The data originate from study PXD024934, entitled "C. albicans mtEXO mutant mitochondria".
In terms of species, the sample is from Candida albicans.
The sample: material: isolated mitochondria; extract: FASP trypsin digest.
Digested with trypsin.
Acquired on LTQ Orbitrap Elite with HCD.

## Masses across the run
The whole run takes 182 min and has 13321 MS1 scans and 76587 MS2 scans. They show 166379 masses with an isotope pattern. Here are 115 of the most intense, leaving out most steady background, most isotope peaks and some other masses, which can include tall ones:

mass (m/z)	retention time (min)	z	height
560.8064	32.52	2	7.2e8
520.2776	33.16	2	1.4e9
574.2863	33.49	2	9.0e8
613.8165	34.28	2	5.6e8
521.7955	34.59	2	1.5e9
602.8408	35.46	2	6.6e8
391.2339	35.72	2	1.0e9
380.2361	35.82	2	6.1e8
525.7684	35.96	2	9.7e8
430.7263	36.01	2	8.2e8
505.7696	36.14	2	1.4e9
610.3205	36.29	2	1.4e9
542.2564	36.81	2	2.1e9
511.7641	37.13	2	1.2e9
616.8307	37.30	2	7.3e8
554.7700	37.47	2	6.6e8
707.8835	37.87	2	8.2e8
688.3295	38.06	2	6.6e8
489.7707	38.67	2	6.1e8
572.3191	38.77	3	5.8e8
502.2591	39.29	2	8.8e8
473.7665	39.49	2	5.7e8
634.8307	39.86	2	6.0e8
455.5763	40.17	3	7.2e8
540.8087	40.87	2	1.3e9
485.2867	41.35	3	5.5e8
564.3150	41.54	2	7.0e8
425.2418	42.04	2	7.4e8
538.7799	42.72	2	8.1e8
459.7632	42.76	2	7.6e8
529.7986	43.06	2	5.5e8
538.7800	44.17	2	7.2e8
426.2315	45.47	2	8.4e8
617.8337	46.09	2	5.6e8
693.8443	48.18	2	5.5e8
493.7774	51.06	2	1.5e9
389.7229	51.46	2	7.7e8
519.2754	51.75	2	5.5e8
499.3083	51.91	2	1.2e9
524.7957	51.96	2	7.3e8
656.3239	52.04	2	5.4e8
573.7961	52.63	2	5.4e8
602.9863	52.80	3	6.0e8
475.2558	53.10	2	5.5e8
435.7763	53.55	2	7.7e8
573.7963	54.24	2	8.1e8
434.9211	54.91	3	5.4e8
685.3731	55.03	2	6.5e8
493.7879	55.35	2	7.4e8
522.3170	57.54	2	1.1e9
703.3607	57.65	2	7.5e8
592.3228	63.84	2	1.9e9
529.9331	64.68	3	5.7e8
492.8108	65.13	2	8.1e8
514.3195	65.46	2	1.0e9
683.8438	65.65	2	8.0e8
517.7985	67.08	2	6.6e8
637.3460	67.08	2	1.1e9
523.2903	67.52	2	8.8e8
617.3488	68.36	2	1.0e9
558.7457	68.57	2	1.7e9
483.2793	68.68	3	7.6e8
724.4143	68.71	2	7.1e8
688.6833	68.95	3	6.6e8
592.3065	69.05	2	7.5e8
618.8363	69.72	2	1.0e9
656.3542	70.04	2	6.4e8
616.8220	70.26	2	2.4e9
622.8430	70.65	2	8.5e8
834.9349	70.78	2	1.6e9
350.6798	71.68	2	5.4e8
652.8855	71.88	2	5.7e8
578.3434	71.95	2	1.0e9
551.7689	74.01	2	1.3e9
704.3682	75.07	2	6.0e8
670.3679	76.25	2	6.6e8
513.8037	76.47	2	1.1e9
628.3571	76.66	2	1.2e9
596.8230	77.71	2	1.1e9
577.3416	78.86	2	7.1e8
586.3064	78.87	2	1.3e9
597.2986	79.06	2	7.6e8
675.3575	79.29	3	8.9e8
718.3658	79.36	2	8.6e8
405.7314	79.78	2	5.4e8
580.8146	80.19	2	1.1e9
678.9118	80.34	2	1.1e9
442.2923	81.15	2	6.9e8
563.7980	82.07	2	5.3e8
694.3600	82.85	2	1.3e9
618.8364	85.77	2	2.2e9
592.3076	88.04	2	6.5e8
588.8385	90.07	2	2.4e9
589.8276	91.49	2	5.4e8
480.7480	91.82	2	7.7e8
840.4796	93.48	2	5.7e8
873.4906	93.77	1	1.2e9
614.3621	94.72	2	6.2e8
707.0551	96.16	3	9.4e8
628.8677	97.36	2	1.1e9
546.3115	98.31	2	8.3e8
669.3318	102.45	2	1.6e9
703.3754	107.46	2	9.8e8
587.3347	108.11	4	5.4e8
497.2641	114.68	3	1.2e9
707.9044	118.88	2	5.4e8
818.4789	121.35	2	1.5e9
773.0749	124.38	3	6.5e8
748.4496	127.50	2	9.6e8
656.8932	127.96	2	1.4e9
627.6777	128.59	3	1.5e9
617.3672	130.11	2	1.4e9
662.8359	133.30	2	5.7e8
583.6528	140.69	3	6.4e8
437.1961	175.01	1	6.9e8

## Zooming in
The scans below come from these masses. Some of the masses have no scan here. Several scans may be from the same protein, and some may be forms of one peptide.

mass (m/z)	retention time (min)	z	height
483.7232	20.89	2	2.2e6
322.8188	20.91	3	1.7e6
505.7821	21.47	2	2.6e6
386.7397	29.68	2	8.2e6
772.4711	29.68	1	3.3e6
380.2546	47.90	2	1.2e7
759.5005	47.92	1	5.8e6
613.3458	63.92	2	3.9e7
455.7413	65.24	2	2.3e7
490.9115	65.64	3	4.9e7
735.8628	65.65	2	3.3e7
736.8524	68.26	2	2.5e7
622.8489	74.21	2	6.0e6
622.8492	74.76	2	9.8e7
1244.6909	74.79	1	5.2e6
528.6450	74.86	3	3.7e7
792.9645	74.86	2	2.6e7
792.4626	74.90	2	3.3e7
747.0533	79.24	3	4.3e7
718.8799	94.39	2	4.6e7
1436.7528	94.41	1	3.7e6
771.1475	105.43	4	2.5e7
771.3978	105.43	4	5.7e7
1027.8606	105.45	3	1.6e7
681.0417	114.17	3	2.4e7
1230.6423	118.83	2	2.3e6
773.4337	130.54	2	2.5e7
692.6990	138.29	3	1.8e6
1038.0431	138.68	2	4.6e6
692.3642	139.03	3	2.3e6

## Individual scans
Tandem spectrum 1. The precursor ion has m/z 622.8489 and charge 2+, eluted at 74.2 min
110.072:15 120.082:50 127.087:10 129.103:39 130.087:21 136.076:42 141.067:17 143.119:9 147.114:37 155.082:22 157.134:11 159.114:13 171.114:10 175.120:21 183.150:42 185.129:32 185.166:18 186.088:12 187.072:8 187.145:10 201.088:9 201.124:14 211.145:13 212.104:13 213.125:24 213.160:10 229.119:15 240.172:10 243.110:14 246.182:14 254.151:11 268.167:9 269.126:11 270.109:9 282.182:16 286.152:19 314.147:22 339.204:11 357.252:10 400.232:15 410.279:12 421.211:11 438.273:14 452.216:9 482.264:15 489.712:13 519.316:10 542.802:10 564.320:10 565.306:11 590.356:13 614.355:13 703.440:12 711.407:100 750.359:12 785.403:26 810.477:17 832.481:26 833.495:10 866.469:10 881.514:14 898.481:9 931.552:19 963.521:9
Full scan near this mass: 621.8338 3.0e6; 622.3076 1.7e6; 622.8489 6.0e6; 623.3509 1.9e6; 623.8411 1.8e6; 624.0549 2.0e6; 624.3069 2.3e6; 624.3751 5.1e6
Annotation:
* 147.11 = y1
* 246.18 = y2
* 519.32 = y5
* 590.36 = y6
* 703.44 = y7
* 832.48 = y8
* 931.55 = y9
* 186.09 = b3
* 243.11 = b4
* 314.15 = b5
* 129.10 = y1-H2O
* 130.09 = y1-NH3
* 286.15 = a5
Candidate: GGAGAVELASSVVK
Chance of being right: 99%
Source protein: Mis12p (MIS12, A0A1D8PRL4)

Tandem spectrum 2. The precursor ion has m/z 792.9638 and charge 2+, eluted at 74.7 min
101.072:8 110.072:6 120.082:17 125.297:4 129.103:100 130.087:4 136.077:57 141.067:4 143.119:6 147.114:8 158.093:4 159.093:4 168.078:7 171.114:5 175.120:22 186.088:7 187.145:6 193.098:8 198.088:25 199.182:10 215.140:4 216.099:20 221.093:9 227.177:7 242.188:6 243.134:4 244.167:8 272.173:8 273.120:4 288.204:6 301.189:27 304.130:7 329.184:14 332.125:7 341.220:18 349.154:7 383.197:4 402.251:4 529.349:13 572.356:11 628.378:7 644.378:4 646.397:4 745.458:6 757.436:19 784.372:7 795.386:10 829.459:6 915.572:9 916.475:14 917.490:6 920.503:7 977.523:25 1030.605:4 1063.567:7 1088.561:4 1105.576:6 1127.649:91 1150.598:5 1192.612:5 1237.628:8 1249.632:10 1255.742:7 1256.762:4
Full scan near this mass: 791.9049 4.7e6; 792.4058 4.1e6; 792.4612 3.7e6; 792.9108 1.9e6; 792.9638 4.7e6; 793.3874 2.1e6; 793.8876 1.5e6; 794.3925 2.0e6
Annotation:
* 175.12 = y1
* 646.40 = y6
* 745.46 = y7
* 915.57 = y9
* 1030.61 = y10
* 1127.65 = y11
* 1255.74 = y12
* 628.38 = y12^2+
* 216.10 = b3
* 329.18 = b4
* 158.09 = y1-NH3
* 141.07 = b2-H2O
* 198.09 = b3-H2O
* 301.19 = a4
* 383.20 = int PDAV
Candidate: ASGLKPDAVVLVATSR via the M+1 peak
Chance of being right: 99%
Source protein: Mis12p (MIS12, A0A1D8PRL4)

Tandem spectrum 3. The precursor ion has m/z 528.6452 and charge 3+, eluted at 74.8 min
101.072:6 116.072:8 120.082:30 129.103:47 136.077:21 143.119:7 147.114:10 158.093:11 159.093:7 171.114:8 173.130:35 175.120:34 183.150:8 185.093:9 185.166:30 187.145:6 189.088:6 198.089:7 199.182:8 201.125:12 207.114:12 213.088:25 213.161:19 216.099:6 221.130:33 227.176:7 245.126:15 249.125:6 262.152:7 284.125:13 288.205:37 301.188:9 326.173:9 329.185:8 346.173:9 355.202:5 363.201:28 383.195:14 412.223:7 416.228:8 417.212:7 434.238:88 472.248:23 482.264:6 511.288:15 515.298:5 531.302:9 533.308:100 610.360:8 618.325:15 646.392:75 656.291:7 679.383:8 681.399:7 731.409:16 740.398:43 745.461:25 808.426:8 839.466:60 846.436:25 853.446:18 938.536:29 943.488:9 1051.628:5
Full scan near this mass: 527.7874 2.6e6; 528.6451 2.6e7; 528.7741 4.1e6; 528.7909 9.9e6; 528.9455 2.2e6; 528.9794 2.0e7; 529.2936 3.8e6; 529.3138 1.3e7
Annotation:
* 175.12 = y1
* 262.15 = y2
* 363.20 = y3
* 434.24 = y4
* 533.31 = y5
* 646.39 = y6
* 745.46 = y7
* 216.10 = b3
* 329.19 = b4
* 740.40 = b8
* 839.47 = b9
* 938.54 = b10
* 1051.63 = b11
* 158.09 = y1-NH3
* 245.13 = y2-NH3
* 346.17 = y3-NH3
* 416.23 = y4-H2O
* 417.21 = y4-NH3
* 515.30 = y5-H2O
* 198.09 = b3-H2O
* 301.19 = a4
* 143.12 = int GL-CO
* 171.11 = int GL
* 185.09 = int PD-CO
* 185.17 = int VL-CO
* 189.09 = int TS
* 213.09 = int PD
* 213.16 = int VL
* 284.13 = int PDA
* 383.20 = int PDAV
* 412.22 = int KPDA
* 482.26 = int PDAVV
Candidate: ASGLKPDAVVLVATSR
Chance of being right: 99%
Source protein: Mis12p (MIS12, A0A1D8PRL4)

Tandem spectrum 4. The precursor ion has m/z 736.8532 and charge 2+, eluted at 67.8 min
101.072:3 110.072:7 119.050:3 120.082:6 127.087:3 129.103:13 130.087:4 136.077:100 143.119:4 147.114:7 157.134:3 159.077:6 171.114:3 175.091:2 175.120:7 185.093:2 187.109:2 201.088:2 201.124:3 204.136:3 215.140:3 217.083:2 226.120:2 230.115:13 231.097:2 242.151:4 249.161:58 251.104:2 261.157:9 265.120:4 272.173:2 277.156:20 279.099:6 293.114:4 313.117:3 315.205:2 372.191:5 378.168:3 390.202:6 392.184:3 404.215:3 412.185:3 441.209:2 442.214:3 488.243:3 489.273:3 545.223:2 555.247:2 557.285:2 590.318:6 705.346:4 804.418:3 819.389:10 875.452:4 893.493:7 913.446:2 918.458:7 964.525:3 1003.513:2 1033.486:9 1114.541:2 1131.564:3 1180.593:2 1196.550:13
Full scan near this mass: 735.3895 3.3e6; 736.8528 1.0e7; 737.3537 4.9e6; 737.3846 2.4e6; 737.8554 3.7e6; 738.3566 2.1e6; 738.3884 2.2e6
Annotation:
* 147.11 = y1
* 261.16 = y2
* 390.20 = y3
* 489.27 = y4
* 590.32 = y5
* 705.35 = y6
* 819.39 = y7
* 918.46 = y8
* 1033.49 = y9
* 1196.55 = y10
* 277.16 = b2
* 555.25 = b4
* 129.10 = y1-H2O
* 130.09 = y1-NH3
* 372.19 = y3-H2O
* 249.16 = a2
* 201.12 = int TV
* 217.08 = int DT
* 251.10 = int YD-CO
* 279.10 = int YD
* 378.17 = int YDV
* 392.18 = int LYD
* 136.08 = imm. Y
Candidate: YLYDVNDTVENK
Chance of being right: 99%
Source protein: Mis12p (MIS12, A0A1D8PRL4)

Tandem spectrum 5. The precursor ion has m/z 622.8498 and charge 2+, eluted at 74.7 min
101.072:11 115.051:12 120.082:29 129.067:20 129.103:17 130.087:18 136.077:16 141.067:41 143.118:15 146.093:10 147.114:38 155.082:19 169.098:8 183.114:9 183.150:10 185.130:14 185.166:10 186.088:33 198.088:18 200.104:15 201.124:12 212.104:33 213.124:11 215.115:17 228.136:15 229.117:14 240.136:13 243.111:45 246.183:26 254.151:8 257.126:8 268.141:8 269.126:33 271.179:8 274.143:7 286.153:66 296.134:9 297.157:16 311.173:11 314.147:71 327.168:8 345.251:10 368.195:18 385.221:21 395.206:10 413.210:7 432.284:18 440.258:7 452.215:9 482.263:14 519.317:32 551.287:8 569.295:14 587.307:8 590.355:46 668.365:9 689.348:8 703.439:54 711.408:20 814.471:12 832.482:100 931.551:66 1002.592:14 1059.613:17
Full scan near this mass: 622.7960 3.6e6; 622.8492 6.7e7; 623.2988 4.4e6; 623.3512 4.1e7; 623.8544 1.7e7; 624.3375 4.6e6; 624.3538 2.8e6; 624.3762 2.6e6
Same precursor as scan 1. Recurring here: scan 1's b5, y1, y2, y5, y6, y7, y8 and y9.
Annotation:
* 147.11 = y1
* 246.18 = y2
* 345.25 = y3
* 432.28 = y4
* 519.32 = y5
* 590.36 = y6
* 703.44 = y7
* 832.48 = y8
* 931.55 = y9
* 1002.59 = y10
* 1059.61 = y11
* 115.05 = b2
* 186.09 = b3
* 243.11 = b4
* 314.15 = b5
* 129.10 = y1-H2O
* 130.09 = y1-NH3
* 814.47 = y8-H2O
* 296.13 = b5-H2O
* 395.21 = b6-H2O
* 215.12 = a4
* 286.15 = a5
* 101.07 = int GA-CO
* 129.07 = int GA
* 185.13 = int LA
* 200.10 = int AGA
* 228.14 = int GAV
* 257.13 = int GAGA
* 274.14 = int SSV
Candidate: GGAGAVELASSVVK
Chance of being right: 99%
Source protein: Mis12p (MIS12, A0A1D8PRL4)

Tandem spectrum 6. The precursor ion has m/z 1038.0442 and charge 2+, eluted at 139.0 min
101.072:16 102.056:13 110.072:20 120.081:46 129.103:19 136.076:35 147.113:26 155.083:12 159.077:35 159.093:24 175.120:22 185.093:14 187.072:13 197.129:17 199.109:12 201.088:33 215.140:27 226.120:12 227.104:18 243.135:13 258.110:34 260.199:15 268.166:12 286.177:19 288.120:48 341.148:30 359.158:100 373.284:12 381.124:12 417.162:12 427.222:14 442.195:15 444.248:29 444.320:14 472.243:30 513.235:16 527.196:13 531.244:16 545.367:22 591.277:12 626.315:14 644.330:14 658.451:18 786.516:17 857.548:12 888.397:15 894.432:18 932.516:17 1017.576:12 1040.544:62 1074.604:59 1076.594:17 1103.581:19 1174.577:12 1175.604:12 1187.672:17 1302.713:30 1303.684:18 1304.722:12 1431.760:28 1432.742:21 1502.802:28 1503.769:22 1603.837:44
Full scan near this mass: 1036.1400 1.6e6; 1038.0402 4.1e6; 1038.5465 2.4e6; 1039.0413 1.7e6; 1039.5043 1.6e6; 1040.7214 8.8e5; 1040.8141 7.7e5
Annotation:
* 147.11 = y1
* 260.20 = y2
* 373.28 = y3
* 444.32 = y4
* 545.37 = y5
* 658.45 = y6
* 786.52 = y8
* 857.55 = y9
* 1017.58 = y10
* 1074.60 = y11
* 1187.67 = y12
* 1302.71 = y13
* 1431.76 = y14
* 1502.80 = y15
* 1603.84 = y16
* 159.08 = b2
* 288.12 = b3
* 359.16 = b4
* 472.24 = b5
* 644.33 = b7
* 888.40 = b9
* 129.10 = y1-H2O
* 341.15 = b4-H2O
* 626.32 = b7-H2O
* 444.25 = a5
* 187.07 = int GE
* 197.13 = int IT-H2O
* 201.09 = int EA
* 215.14 = int IT
* 258.11 = int GEA
* 268.17 = int AIT-H2O
* 286.18 = int AIT
* 417.16 = int TAED
* 102.06 = imm. E
Candidate: TGEAITAEDIGC[Carbamidomethyl]AGAITALLK
Chance of being right: 99%
Source protein: Mis12p (MIS12, A0A1D8PRL4)

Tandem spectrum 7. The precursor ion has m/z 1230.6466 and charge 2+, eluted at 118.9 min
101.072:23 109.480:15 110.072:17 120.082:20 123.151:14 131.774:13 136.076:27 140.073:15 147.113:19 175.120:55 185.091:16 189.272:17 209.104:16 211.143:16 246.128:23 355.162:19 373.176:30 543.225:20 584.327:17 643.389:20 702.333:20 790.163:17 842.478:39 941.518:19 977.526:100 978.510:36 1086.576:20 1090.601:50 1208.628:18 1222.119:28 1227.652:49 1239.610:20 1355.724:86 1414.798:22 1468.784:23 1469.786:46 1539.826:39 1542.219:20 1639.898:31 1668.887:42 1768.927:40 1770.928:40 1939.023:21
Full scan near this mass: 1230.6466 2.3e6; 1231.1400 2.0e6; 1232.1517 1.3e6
Annotation:
* 175.12 = y1
* 643.39 = y6
* 977.53 = y9
* 1090.60 = y10
* 1227.65 = y11
* 1355.72 = y13
* 1468.78 = y14
* 1539.83 = y15
* 1768.93 = y17
* 941.52 = y18^2+
* 1939.02 = y19
* 373.18 = b4-H2O
* 1222.12 = parent-NH3^2+
* 209.10 = int AH
* 101.07 = imm. Q
* 110.07 = imm. H
* 136.08 = imm. Y
Candidate: STTTMGLTQALGAHLGYNAIANVR
Chance of being right: 90%
Source protein: Mis12p (MIS12, A0A1D8PRL4)

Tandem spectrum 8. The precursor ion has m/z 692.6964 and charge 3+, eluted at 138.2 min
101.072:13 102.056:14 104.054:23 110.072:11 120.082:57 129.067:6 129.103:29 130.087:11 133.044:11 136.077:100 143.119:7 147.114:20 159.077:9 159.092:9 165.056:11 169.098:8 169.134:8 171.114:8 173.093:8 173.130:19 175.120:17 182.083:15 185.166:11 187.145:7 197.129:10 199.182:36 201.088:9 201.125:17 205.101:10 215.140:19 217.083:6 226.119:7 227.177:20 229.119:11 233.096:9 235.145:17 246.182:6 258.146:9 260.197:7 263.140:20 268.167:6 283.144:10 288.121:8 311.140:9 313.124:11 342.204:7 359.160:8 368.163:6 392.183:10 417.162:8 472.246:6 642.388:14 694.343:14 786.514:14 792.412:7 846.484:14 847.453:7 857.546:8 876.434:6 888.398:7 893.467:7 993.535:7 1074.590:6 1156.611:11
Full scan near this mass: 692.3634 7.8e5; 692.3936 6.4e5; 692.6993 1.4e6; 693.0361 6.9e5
Annotation:
* 147.11 = y1
* 260.20 = y2
* 187.15 = y3^2+
* 786.51 = y8
* 857.55 = y9
* 1074.59 = y11
* 159.08 = b2
* 288.12 = b3
* 359.16 = b4
* 472.25 = b5
* 888.40 = b9
* 129.10 = y1-H2O
* 130.09 = y1-NH3
* 102.06 = imm. E
* 133.04 = imm. C(cam)
Candidate: TGEAITAEDIGC[Carbamidomethyl]AGAITALLK via the M+1 peak
Chance of being right: 90%
Source protein: Mis12p (MIS12, A0A1D8PRL4)

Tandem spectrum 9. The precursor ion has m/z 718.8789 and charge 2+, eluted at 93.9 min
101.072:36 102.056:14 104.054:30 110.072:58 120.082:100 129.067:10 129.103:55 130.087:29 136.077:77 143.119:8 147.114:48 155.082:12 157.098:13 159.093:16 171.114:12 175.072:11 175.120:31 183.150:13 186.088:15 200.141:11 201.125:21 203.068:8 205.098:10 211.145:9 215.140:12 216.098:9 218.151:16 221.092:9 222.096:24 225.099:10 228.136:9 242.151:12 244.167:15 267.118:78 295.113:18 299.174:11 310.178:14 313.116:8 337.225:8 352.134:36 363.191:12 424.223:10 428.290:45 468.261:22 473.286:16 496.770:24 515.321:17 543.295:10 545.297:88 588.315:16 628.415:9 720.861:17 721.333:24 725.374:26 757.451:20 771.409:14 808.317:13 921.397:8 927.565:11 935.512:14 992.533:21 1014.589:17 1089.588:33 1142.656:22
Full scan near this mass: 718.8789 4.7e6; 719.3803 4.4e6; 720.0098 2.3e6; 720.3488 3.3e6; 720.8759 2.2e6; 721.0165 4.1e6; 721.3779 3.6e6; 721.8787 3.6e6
Annotation:
* 147.11 = y1
* 218.15 = y2
* 428.29 = y4
* 515.32 = y5
* 757.45 = y7
* 927.57 = y9
* 1014.59 = y10
* 1142.66 = y12
* 295.11 = b2
* 352.13 = b3
* 129.10 = y1-H2O
* 130.09 = y1-NH3
* 200.14 = y2-H2O
* 201.13 = y2-NH3
* 267.12 = a2
* 216.10 = int GAS
* 102.06 = imm. E
* 104.05 = imm. M
* 136.08 = imm. Y
Candidate: MYGASGIELSPLAK
Chance of being right: 99%
Source protein: Mis12p (MIS12, A0A1D8PRL4)

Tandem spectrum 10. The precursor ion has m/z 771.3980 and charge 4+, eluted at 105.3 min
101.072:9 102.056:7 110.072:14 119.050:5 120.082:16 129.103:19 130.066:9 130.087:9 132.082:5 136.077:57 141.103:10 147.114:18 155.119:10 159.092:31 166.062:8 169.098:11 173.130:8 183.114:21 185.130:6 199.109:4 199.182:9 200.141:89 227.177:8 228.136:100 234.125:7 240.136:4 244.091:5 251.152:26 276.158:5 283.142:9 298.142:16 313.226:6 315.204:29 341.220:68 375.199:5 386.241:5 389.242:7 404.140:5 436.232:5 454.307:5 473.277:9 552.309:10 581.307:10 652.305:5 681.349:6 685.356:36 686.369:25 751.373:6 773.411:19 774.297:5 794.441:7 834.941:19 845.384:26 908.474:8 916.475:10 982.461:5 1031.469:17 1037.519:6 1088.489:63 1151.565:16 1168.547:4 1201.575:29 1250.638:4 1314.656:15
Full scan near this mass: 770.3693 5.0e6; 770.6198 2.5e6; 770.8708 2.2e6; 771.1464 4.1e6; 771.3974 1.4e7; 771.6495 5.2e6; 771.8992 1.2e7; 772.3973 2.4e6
Annotation:
* 147.11 = y1
* 276.16 = y2
* 389.24 = y3
* 552.31 = y4
* 681.35 = y5
* 794.44 = y6
* 908.47 = y7
* 1037.52 = y8
* 1151.57 = y9
* 1250.64 = y10
* 251.15 = b2
* 436.23 = b5
* 652.31 = b7
* 751.37 = b8
* 581.31 = b12^2+
* 686.37 = b14^2+
* 834.94 = b17^2+
* 916.48 = b18^2+
* 129.10 = y1-H2O
* 130.09 = y1-NH3
* 130.07 = y2-NH3^2+
* 1314.66 = y23-H2O^2+
* 283.14 = int PGQ
* 298.14 = int PAE
* 101.07 = imm. Q
* 102.06 = imm. E
* 110.07 = imm. H
* 136.08 = imm. Y
Candidate: LHGGATDVKPGQPLPAEYVNENLEYLEK via the M+1 peak
Chance of being right: 99%
Source protein: Mis12p (MIS12, A0A1D8PRL4)

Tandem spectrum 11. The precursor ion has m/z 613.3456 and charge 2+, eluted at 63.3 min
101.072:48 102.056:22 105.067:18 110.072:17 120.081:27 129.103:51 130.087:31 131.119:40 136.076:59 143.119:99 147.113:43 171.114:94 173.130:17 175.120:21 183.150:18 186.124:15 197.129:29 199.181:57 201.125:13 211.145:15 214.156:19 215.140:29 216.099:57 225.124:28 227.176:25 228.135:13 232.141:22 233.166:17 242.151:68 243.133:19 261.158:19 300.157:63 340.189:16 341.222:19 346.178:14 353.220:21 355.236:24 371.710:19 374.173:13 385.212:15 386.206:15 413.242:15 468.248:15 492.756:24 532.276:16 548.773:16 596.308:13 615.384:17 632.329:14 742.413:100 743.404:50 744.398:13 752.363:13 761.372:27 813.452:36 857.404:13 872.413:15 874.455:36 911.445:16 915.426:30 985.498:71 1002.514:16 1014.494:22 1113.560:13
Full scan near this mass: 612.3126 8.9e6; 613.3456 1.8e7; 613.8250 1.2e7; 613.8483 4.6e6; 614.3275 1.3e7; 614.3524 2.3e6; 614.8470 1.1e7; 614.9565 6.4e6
Annotation:
* 147.11 = y1
* 532.28 = y4
* 742.41 = y6
* 371.71 = y6^2+
* 813.45 = y7
* 171.11 = b2
* 300.16 = b3
* 413.24 = b4
* 129.10 = y1-H2O
* 130.09 = y1-NH3
* 386.21 = y3-NH3
* 143.12 = a2
* 340.19 = int PLE
* 468.25 = int PLEQ
* 596.31 = int PLEQQ
* 101.07 = imm. Q
* 102.06 = imm. E
Candidate: AVELAPLEQQK
Chance of being right: 99%
Source protein: Mis12p (MIS12, A0A1D8PRL4)

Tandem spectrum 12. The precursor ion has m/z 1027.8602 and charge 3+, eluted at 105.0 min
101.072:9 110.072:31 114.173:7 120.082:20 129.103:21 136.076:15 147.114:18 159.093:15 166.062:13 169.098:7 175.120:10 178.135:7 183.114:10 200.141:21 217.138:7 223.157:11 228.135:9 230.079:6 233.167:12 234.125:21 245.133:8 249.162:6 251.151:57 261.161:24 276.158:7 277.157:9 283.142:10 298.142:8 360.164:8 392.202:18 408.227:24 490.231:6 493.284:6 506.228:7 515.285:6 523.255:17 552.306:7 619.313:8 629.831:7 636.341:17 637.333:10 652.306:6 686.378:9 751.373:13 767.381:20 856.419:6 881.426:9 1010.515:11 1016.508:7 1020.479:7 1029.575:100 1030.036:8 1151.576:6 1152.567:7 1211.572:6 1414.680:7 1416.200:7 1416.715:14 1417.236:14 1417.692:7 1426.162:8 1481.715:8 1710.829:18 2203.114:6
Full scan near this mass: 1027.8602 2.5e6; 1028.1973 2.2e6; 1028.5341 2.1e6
Annotation:
* 147.11 = y1
* 276.16 = y2
* 552.31 = y4
* 1151.58 = y9
* 1710.83 = y14
* 2203.11 = y19
* 1416.20 = y26^2+
* 251.15 = b2
* 652.31 = b7
* 751.37 = b8
* 629.83 = b13^2+
* 686.38 = b14^2+
* 129.10 = y1-H2O
* 1020.48 = y8-NH3
* 1016.51 = b11-NH3
* 223.16 = a2
* 283.14 = int PGQ
* 298.14 = int PAE
* 506.23 = int EYVN
* 101.07 = imm. Q
* 110.07 = imm. H
* 136.08 = imm. Y
Candidate: LHGGATDVKPGQPLPAEYVNENLEYLEK
Chance of being right: 90%
Source protein: Mis12p (MIS12, A0A1D8PRL4)

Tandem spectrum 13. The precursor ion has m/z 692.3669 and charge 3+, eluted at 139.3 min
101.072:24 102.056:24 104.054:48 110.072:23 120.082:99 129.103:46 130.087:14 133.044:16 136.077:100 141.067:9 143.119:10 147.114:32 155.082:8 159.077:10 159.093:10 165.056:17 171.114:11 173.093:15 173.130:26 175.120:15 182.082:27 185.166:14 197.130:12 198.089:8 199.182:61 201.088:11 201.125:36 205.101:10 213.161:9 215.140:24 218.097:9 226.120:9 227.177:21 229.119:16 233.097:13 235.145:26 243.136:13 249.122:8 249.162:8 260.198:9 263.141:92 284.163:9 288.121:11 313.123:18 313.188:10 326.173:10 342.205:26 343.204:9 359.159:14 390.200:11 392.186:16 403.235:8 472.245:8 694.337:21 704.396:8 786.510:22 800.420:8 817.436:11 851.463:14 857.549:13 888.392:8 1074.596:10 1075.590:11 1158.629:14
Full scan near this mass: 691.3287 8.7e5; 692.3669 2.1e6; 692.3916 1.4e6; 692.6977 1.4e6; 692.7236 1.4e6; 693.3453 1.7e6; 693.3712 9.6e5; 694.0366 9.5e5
The same neutral mass as scan 6, in a different charge state and at about the same time. Recurring here: that scan's b4, b5, b9, y1, y2, y8, y9 and y11.
Annotation:
* 147.11 = y1
* 260.20 = y2
* 786.51 = y8
* 857.55 = y9
* 1074.60 = y11
* 159.08 = b2
* 288.12 = b3
* 359.16 = b4
* 472.25 = b5
* 888.39 = b9
* 129.10 = y1-H2O
* 130.09 = y1-NH3
* 141.07 = b2-H2O
* 102.06 = imm. E
* 133.04 = imm. C(cam)
* 1075.59 = y11 isotope
Candidate: TGEAITAEDIGC[Carbamidomethyl]AGAITALLK
Chance of being right: 90%
Source protein: Mis12p (MIS12, A0A1D8PRL4)

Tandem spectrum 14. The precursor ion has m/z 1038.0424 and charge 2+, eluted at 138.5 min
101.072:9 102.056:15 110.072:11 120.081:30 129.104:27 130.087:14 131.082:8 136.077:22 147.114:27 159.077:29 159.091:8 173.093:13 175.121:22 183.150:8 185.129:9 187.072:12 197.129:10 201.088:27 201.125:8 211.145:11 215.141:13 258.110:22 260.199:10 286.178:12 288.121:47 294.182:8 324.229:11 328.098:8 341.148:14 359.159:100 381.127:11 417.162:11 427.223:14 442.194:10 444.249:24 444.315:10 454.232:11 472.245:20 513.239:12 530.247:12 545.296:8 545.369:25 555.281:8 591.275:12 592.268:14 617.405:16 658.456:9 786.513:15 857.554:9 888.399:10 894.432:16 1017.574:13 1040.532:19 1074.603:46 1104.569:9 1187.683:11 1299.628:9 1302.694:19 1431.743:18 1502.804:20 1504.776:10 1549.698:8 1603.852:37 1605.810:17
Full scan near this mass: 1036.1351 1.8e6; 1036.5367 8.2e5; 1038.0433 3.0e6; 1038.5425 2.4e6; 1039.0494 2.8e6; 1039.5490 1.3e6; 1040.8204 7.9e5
Same precursor as scan 6. The peaks in common include scan 6's y9, y10, y11, y12, y13, y14, y15 and y16.
Annotation:
* 147.11 = y1
* 260.20 = y2
* 444.32 = y4
* 545.37 = y5
* 658.46 = y6
* 786.51 = y8
* 857.55 = y9
* 1017.57 = y10
* 1074.60 = y11
* 1187.68 = y12
* 1302.69 = y13
* 1431.74 = y14
* 1502.80 = y15
* 1603.85 = y16
* 159.08 = b2
* 288.12 = b3
* 359.16 = b4
* 472.25 = b5
* 888.40 = b9
* 129.10 = y1-H2O
* 130.09 = y1-NH3
* 341.15 = b4-H2O
* 454.23 = b5-H2O
* 555.28 = b6-H2O
* 131.08 = a2
* 444.25 = a5
* 173.09 = int TA
* 185.13 = int AI
* 187.07 = int GE
* 197.13 = int IT-H2O
* 201.09 = int EA
* 215.14 = int IT
* 258.11 = int GEA
* 286.18 = int AIT
* 417.16 = int TAED
* 102.06 = imm. E
Candidate: TGEAITAEDIGC[Carbamidomethyl]AGAITALLK
Chance of being right: 99%
Source protein: Mis12p (MIS12, A0A1D8PRL4)

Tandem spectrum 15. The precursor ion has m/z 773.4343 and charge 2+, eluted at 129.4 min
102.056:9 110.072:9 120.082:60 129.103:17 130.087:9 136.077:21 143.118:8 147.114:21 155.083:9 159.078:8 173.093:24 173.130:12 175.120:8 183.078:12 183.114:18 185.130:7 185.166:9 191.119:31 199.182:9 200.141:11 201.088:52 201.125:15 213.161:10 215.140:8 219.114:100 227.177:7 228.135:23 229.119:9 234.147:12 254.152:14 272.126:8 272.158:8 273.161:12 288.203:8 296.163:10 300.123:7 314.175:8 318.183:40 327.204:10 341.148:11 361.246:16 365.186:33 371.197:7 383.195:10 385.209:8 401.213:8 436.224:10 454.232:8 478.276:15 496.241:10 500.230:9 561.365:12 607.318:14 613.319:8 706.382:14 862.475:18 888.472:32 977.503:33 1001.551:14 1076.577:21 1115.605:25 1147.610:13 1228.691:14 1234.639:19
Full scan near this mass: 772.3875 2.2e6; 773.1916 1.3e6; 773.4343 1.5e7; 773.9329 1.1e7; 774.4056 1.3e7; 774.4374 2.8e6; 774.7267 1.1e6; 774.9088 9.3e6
Annotation:
* 147.11 = y1
* 361.25 = y3
* 561.37 = y5
* 888.47 = y8
* 1001.55 = y9
* 1115.61 = y10
* 1228.69 = y11
* 219.11 = b2
* 318.18 = b3
* 129.10 = y1-H2O
* 130.09 = y1-NH3
* 436.22 = y8-NH3^2+
* 191.12 = a2
* 300.12 = int PDS
* 327.20 = int VLN
* 120.08 = imm. F
Candidate: FAVLNIDPDSITIK
Chance of being right: 99%
Source protein: Mis12p (MIS12, A0A1D8PRL4)
Looks chimeric with: EALSAVDGVVEIMSK [z=2] - b2 201.09, y2 234.15, b3 314.18, y3 365.19, y4 478.28, y5 607.32, y6 706.38, y8 862.48, y9 977.50, y10 1076.58, y11 1147.61, y12 1234.64

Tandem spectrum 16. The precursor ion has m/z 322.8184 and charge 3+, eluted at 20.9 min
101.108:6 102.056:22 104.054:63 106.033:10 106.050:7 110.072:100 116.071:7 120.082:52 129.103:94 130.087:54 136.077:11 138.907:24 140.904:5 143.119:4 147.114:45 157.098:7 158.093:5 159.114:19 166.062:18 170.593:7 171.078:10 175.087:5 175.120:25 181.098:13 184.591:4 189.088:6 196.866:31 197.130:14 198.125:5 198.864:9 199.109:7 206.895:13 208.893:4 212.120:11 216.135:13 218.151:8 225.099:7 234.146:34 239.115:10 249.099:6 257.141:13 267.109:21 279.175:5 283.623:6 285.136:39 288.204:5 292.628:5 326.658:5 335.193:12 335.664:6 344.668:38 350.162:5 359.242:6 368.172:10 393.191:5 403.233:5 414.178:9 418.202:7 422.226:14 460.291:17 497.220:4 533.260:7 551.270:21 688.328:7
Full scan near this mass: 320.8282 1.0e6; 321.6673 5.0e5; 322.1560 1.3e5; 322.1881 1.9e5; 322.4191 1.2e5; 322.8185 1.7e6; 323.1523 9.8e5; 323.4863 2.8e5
Annotation:
* 147.11 = y1
* 234.15 = y2
* 335.19 = y3
* 422.23 = y4
* 551.27 = y5
* 688.33 = y6
* 344.67 = y6^2+
* 418.20 = y7^2+
* 129.10 = y1-H2O
* 130.09 = y1-NH3
* 216.14 = y2-H2O
* 533.26 = y5-H2O
* 335.66 = y6-H2O^2+
* 171.08 = int ST-H2O
* 189.09 = int ST
* 239.12 = int HE-CO
* 249.10 = int HE-H2O
* 257.14 = int FH-CO
* 267.11 = int HE
* 285.14 = int FH
* 414.18 = int FHE
* 101.11 = imm. K
* 102.06 = imm. E
* 104.05 = imm. M
* 110.07 = imm. H
* 120.08 = imm. F
Candidate: MFHESTSK
Chance of being right: 99%
Source protein: Mis12p (MIS12, A0A1D8PRL4)

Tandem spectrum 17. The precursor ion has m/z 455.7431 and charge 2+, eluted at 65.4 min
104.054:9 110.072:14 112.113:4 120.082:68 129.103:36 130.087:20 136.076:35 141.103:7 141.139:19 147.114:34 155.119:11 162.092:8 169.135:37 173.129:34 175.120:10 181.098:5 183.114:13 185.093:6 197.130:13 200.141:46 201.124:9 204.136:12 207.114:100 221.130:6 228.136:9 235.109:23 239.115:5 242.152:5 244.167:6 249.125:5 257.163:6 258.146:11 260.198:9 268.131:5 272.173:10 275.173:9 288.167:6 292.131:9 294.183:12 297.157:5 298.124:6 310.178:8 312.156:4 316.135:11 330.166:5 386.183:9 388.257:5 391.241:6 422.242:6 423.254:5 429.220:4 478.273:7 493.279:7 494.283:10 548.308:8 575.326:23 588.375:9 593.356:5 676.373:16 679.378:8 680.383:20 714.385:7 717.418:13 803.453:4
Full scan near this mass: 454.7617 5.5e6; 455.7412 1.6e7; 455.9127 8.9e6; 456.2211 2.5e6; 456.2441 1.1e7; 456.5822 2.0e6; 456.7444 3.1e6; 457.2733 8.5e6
Annotation:
* 147.11 = y1
* 260.20 = y2
* 391.24 = y3
* 478.27 = y4
* 575.33 = y5
* 288.17 = y5^2+
* 676.37 = y6
* 235.11 = b2
* 129.10 = y1-H2O
* 130.09 = y1-NH3
* 207.11 = a2
* 298.12 = int PSM-H2O
* 316.14 = int PSM
* 429.22 = int PSML
* 104.05 = imm. M
* 120.08 = imm. F
Candidate: SFTPSMLK
Chance of being right: 99%
Source protein: Mis12p (MIS12, A0A1D8PRL4)

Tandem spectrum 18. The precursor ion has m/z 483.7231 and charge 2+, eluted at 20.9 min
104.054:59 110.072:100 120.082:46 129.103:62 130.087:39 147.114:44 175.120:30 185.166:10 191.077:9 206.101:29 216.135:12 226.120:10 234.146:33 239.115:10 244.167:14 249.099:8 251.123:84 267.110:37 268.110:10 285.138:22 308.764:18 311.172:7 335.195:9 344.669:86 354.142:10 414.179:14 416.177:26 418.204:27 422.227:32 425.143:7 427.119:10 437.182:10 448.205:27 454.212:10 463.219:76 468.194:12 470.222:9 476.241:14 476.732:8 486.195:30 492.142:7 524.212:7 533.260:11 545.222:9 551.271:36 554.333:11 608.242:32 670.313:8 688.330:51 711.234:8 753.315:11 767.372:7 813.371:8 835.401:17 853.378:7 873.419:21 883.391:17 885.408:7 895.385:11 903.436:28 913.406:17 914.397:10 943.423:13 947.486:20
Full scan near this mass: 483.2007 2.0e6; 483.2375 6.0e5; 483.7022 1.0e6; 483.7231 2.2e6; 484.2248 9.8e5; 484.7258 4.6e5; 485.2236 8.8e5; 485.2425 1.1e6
The same neutral mass as scan 16, in a different charge state and at about the same time. Recurring here: that scan's y1, y2, y3, y4, y5, y6, y6^2+ and y7^2+.
Annotation:
* 147.11 = y1
* 234.15 = y2
* 335.20 = y3
* 422.23 = y4
* 551.27 = y5
* 688.33 = y6
* 344.67 = y6^2+
* 835.40 = y7
* 418.20 = y7^2+
* 416.18 = b3
* 545.22 = b4
* 129.10 = y1-H2O
* 130.09 = y1-NH3
* 216.14 = y2-H2O
* 533.26 = y5-H2O
* 670.31 = y6-H2O
* 251.12 = a2
* 239.12 = int HE-CO
* 249.10 = int HE-H2O
* 267.11 = int HE
* 285.14 = int FH
* 354.14 = int HES
* 414.18 = int FHE
* 104.05 = imm. M
* 110.07 = imm. H
* 120.08 = imm. F
Candidate: MFHESTSK
Chance of being right: 99%
Source protein: Mis12p (MIS12, A0A1D8PRL4)

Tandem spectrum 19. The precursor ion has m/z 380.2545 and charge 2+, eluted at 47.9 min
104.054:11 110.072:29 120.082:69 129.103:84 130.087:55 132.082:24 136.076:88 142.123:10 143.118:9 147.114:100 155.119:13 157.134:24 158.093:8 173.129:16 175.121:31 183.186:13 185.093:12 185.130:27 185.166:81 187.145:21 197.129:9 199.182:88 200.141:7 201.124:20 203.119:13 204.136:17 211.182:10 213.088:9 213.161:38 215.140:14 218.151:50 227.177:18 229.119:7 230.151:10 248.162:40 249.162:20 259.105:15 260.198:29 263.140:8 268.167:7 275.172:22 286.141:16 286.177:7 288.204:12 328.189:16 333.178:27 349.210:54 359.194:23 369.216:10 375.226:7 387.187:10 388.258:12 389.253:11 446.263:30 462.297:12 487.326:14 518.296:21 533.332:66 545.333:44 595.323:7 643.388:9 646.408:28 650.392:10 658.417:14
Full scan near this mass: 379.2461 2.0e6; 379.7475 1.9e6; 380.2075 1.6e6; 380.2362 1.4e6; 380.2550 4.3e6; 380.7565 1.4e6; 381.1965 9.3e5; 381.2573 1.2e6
Annotation:
* 147.11 = y1
* 248.16 = y2
* 349.21 = y3
* 462.30 = y4
* 533.33 = y5
* 227.18 = b2
* 129.10 = y1-H2O
* 130.09 = y1-NH3
* 230.15 = y2-H2O
* 199.18 = a2
* 268.17 = int AIT-H2O
* 286.18 = int AIT
Candidate: LLAITTK
Chance of being right: 99%
Source protein: Mis12p (MIS12, A0A1D8PRL4)

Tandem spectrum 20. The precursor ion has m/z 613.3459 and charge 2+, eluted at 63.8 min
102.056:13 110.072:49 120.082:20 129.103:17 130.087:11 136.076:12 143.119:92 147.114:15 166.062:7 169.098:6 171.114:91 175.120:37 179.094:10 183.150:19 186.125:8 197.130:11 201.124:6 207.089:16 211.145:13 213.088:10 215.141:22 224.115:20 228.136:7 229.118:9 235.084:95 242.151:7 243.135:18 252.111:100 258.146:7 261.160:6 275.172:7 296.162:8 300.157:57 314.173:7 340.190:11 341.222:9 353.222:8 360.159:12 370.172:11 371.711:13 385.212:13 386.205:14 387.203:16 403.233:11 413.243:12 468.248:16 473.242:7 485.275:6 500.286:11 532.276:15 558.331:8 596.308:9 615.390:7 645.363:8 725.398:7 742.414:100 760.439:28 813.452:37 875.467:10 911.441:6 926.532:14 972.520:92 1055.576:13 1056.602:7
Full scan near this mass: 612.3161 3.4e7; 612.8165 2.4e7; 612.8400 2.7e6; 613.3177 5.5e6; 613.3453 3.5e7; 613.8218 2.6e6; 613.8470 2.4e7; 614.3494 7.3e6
Same precursor as scan 11. Recurring here: scan 11's b2, b3, b4, y1, y4, y6, y6^2+ and y7.
Annotation:
* 147.11 = y1
* 275.17 = y2
* 403.23 = y3
* 532.28 = y4
* 645.36 = y5
* 742.41 = y6
* 371.71 = y6^2+
* 813.45 = y7
* 926.53 = y8
* 1055.58 = y9
* 171.11 = b2
* 300.16 = b3
* 413.24 = b4
* 129.10 = y1-H2O
* 130.09 = y1-NH3
* 258.15 = y2-NH3
* 386.21 = y3-NH3
* 143.12 = a2
* 296.16 = int ELA-H2O
* 314.17 = int ELA
* 340.19 = int PLE
* 468.25 = int PLEQ
* 596.31 = int PLEQQ
* 102.06 = imm. E
Candidate: AVELAPLEQQK
Chance of being right: 99%
Source protein: Mis12p (MIS12, A0A1D8PRL4)
Looks chimeric with: NHPDFILPDR [z=2] - y1 175.12, b2 252.11, y3 387.20, y4 500.29, y6 760.44, y7 875.47, y8 972.52

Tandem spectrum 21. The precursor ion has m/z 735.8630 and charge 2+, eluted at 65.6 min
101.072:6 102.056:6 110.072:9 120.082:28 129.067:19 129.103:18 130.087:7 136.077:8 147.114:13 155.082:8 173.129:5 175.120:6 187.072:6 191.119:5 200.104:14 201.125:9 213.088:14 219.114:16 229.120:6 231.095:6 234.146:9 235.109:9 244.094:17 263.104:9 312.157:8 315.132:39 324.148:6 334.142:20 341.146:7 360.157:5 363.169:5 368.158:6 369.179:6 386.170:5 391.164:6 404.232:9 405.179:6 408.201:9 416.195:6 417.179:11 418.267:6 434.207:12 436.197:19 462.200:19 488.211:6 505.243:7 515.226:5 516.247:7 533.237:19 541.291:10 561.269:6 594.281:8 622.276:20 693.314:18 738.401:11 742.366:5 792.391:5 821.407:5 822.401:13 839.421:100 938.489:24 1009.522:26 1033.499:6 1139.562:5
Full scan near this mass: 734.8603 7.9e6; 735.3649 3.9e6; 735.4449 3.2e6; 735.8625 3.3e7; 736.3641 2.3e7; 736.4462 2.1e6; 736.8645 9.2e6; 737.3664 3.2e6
Annotation:
* 147.11 = y1
* 404.23 = y3
* 541.29 = y4
* 742.37 = y6
* 839.42 = y7
* 938.49 = y8
* 1009.52 = y9
* 129.07 = b2
* 200.10 = b3
* 315.13 = b4
* 462.20 = b5
* 533.24 = b6
* 129.10 = y1-H2O
* 130.09 = y1-NH3
* 201.13 = y2-NH3
* 821.41 = y7-H2O
* 822.40 = y7-NH3
* 1139.56 = y10-NH3
* 515.23 = b6-H2O
* 101.07 = a2
* 434.21 = a5
* 505.24 = a6
* 187.07 = int AD
* 191.12 = int FA-CO
* 219.11 = int FA
* 235.11 = int DF-CO
* 244.09 = int GAD
* 263.10 = int DF
* 324.15 = int HW
* 334.14 = int ADF
* 391.16 = int GADF
* 405.18 = int ADFA
* 436.20 = int PSNH
* 622.28 = int PSNHW
* 693.31 = int PSNHWA
* 110.07 = imm. H
* 120.08 = imm. F
Candidate: AGADFAVPSNHWAK
Chance of being right: 99%
Source protein: Mis12p (MIS12, A0A1D8PRL4)

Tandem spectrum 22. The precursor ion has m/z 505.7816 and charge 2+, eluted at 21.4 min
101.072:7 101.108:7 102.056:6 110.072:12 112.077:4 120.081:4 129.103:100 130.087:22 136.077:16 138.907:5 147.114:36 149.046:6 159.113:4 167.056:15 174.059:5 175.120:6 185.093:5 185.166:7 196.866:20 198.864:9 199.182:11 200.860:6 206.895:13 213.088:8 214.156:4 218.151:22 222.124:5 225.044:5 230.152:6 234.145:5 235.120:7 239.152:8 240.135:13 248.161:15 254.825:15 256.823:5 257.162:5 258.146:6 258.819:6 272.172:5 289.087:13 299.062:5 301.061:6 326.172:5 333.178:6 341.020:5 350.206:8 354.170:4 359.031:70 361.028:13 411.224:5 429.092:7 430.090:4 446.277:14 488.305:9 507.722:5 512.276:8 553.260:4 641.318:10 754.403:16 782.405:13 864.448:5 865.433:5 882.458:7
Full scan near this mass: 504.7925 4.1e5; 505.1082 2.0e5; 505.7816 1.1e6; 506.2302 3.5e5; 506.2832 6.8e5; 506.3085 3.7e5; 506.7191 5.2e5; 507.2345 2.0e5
Annotation:
* 147.11 = y1
* 248.16 = y2
* 411.22 = y3
* 512.28 = y4
* 641.32 = y5
* 754.40 = y6
* 882.46 = y7
* 257.16 = b2
* 864.45 = b7
* 129.10 = y1-H2O
* 130.09 = y1-NH3
* 230.15 = y2-H2O
* 865.43 = y7-NH3
* 239.15 = b2-H2O
* 240.14 = b2-NH3
* 101.11 = a1
* 101.07 = imm. Q
* 102.06 = imm. E
* 136.08 = imm. Y
Candidate: KQIETYTK
Chance of being right: 99%
Source protein: Mis12p (MIS12, A0A1D8PRL4)

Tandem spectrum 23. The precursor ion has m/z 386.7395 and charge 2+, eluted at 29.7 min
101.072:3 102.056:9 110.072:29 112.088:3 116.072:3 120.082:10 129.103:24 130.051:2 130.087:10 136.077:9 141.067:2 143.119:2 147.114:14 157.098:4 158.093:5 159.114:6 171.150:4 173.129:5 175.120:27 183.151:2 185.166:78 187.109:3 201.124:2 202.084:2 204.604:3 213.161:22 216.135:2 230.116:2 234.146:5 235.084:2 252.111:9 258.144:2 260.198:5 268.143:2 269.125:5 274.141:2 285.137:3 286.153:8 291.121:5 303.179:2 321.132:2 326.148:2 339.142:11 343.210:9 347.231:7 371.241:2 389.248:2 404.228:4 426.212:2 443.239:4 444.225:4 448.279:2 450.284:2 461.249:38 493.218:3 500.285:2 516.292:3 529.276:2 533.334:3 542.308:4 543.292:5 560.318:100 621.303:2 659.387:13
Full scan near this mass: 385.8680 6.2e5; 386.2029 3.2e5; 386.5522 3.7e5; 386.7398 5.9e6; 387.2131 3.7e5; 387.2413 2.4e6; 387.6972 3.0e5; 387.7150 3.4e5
Annotation:
* 175.12 = y1
* 303.18 = y2
* 404.23 = y3
* 461.25 = y4
* 560.32 = y5
* 659.39 = y6
* 213.16 = b2
* 158.09 = y1-NH3
* 286.15 = y2-NH3
* 443.24 = y4-H2O
* 444.23 = y4-NH3
* 542.31 = y5-H2O
* 543.29 = y5-NH3
* 185.17 = a2
* 129.10 = int VG-CO
* 157.10 = int VG
* 230.12 = int TQ
* 258.14 = int VGT
* 101.07 = imm. Q
* 112.09 = imm. R-NH3
Candidate: LVVGTQR
Chance of being right: 98%
Source protein: Mis12p (MIS12, A0A1D8PRL4)

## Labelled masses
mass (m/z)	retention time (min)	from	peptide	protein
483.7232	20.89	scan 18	MFHESTSK	MIS12
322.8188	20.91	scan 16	MFHESTSK	MIS12
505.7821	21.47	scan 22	KQIETYTK	MIS12
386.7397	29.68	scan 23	LVVGTQR	MIS12
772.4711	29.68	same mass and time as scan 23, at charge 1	LVVGTQR	MIS12
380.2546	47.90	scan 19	LLAITTK	MIS12
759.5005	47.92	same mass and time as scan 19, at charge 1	LLAITTK	MIS12
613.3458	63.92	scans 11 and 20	AVELAPLEQQK	MIS12
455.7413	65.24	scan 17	SFTPSMLK	MIS12
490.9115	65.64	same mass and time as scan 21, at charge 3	AGADFAVPSNHWAK	MIS12
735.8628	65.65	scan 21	AGADFAVPSNHWAK	MIS12
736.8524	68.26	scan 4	YLYDVNDTVENK	MIS12
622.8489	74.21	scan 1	GGAGAVELASSVVK	MIS12
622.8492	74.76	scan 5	GGAGAVELASSVVK	MIS12
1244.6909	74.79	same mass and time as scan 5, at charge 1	GGAGAVELASSVVK	MIS12
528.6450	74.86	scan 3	ASGLKPDAVVLVATSR	MIS12
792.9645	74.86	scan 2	ASGLKPDAVVLVATSR via the M+1 peak	MIS12
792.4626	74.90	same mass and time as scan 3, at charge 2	ASGLKPDAVVLVATSR	MIS12
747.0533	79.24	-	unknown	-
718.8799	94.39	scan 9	MYGASGIELSPLAK	MIS12
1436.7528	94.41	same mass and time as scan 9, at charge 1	MYGASGIELSPLAK	MIS12
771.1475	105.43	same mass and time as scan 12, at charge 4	LHGGATDVKPGQPLPAEYVNENLEYLEK	MIS12
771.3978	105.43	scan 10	LHGGATDVKPGQPLPAEYVNENLEYLEK via the M+1 peak	MIS12
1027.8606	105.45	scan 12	LHGGATDVKPGQPLPAEYVNENLEYLEK	MIS12
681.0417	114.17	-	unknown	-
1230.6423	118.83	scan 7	STTTMGLTQALGAHLGYNAIANVR	MIS12
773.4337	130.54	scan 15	FAVLNIDPDSITIK	MIS12
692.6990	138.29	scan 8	TGEAITAEDIGC[Carbamidomethyl]AGAITALLK via the M+1 peak	MIS12
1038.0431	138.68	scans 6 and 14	TGEAITAEDIGC[Carbamidomethyl]AGAITALLK	MIS12
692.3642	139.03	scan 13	TGEAITAEDIGC[Carbamidomethyl]AGAITALLK	MIS12

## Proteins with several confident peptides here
- Scans 1, 2, 3, 4, 5, 6, 7, 8, 9, 10, 11, 12, 13, 14, 15, 16, 17, 18, 19, 20, 21, 22 and 23: 15 peptides of Mis12p (MIS12, A0A1D8PRL4). These scans cover residues 464-487, 541-548, 566-573, 596-609, 669-675, 677-697, 776-791, 795-822 and 866-945 of its 1025 residues.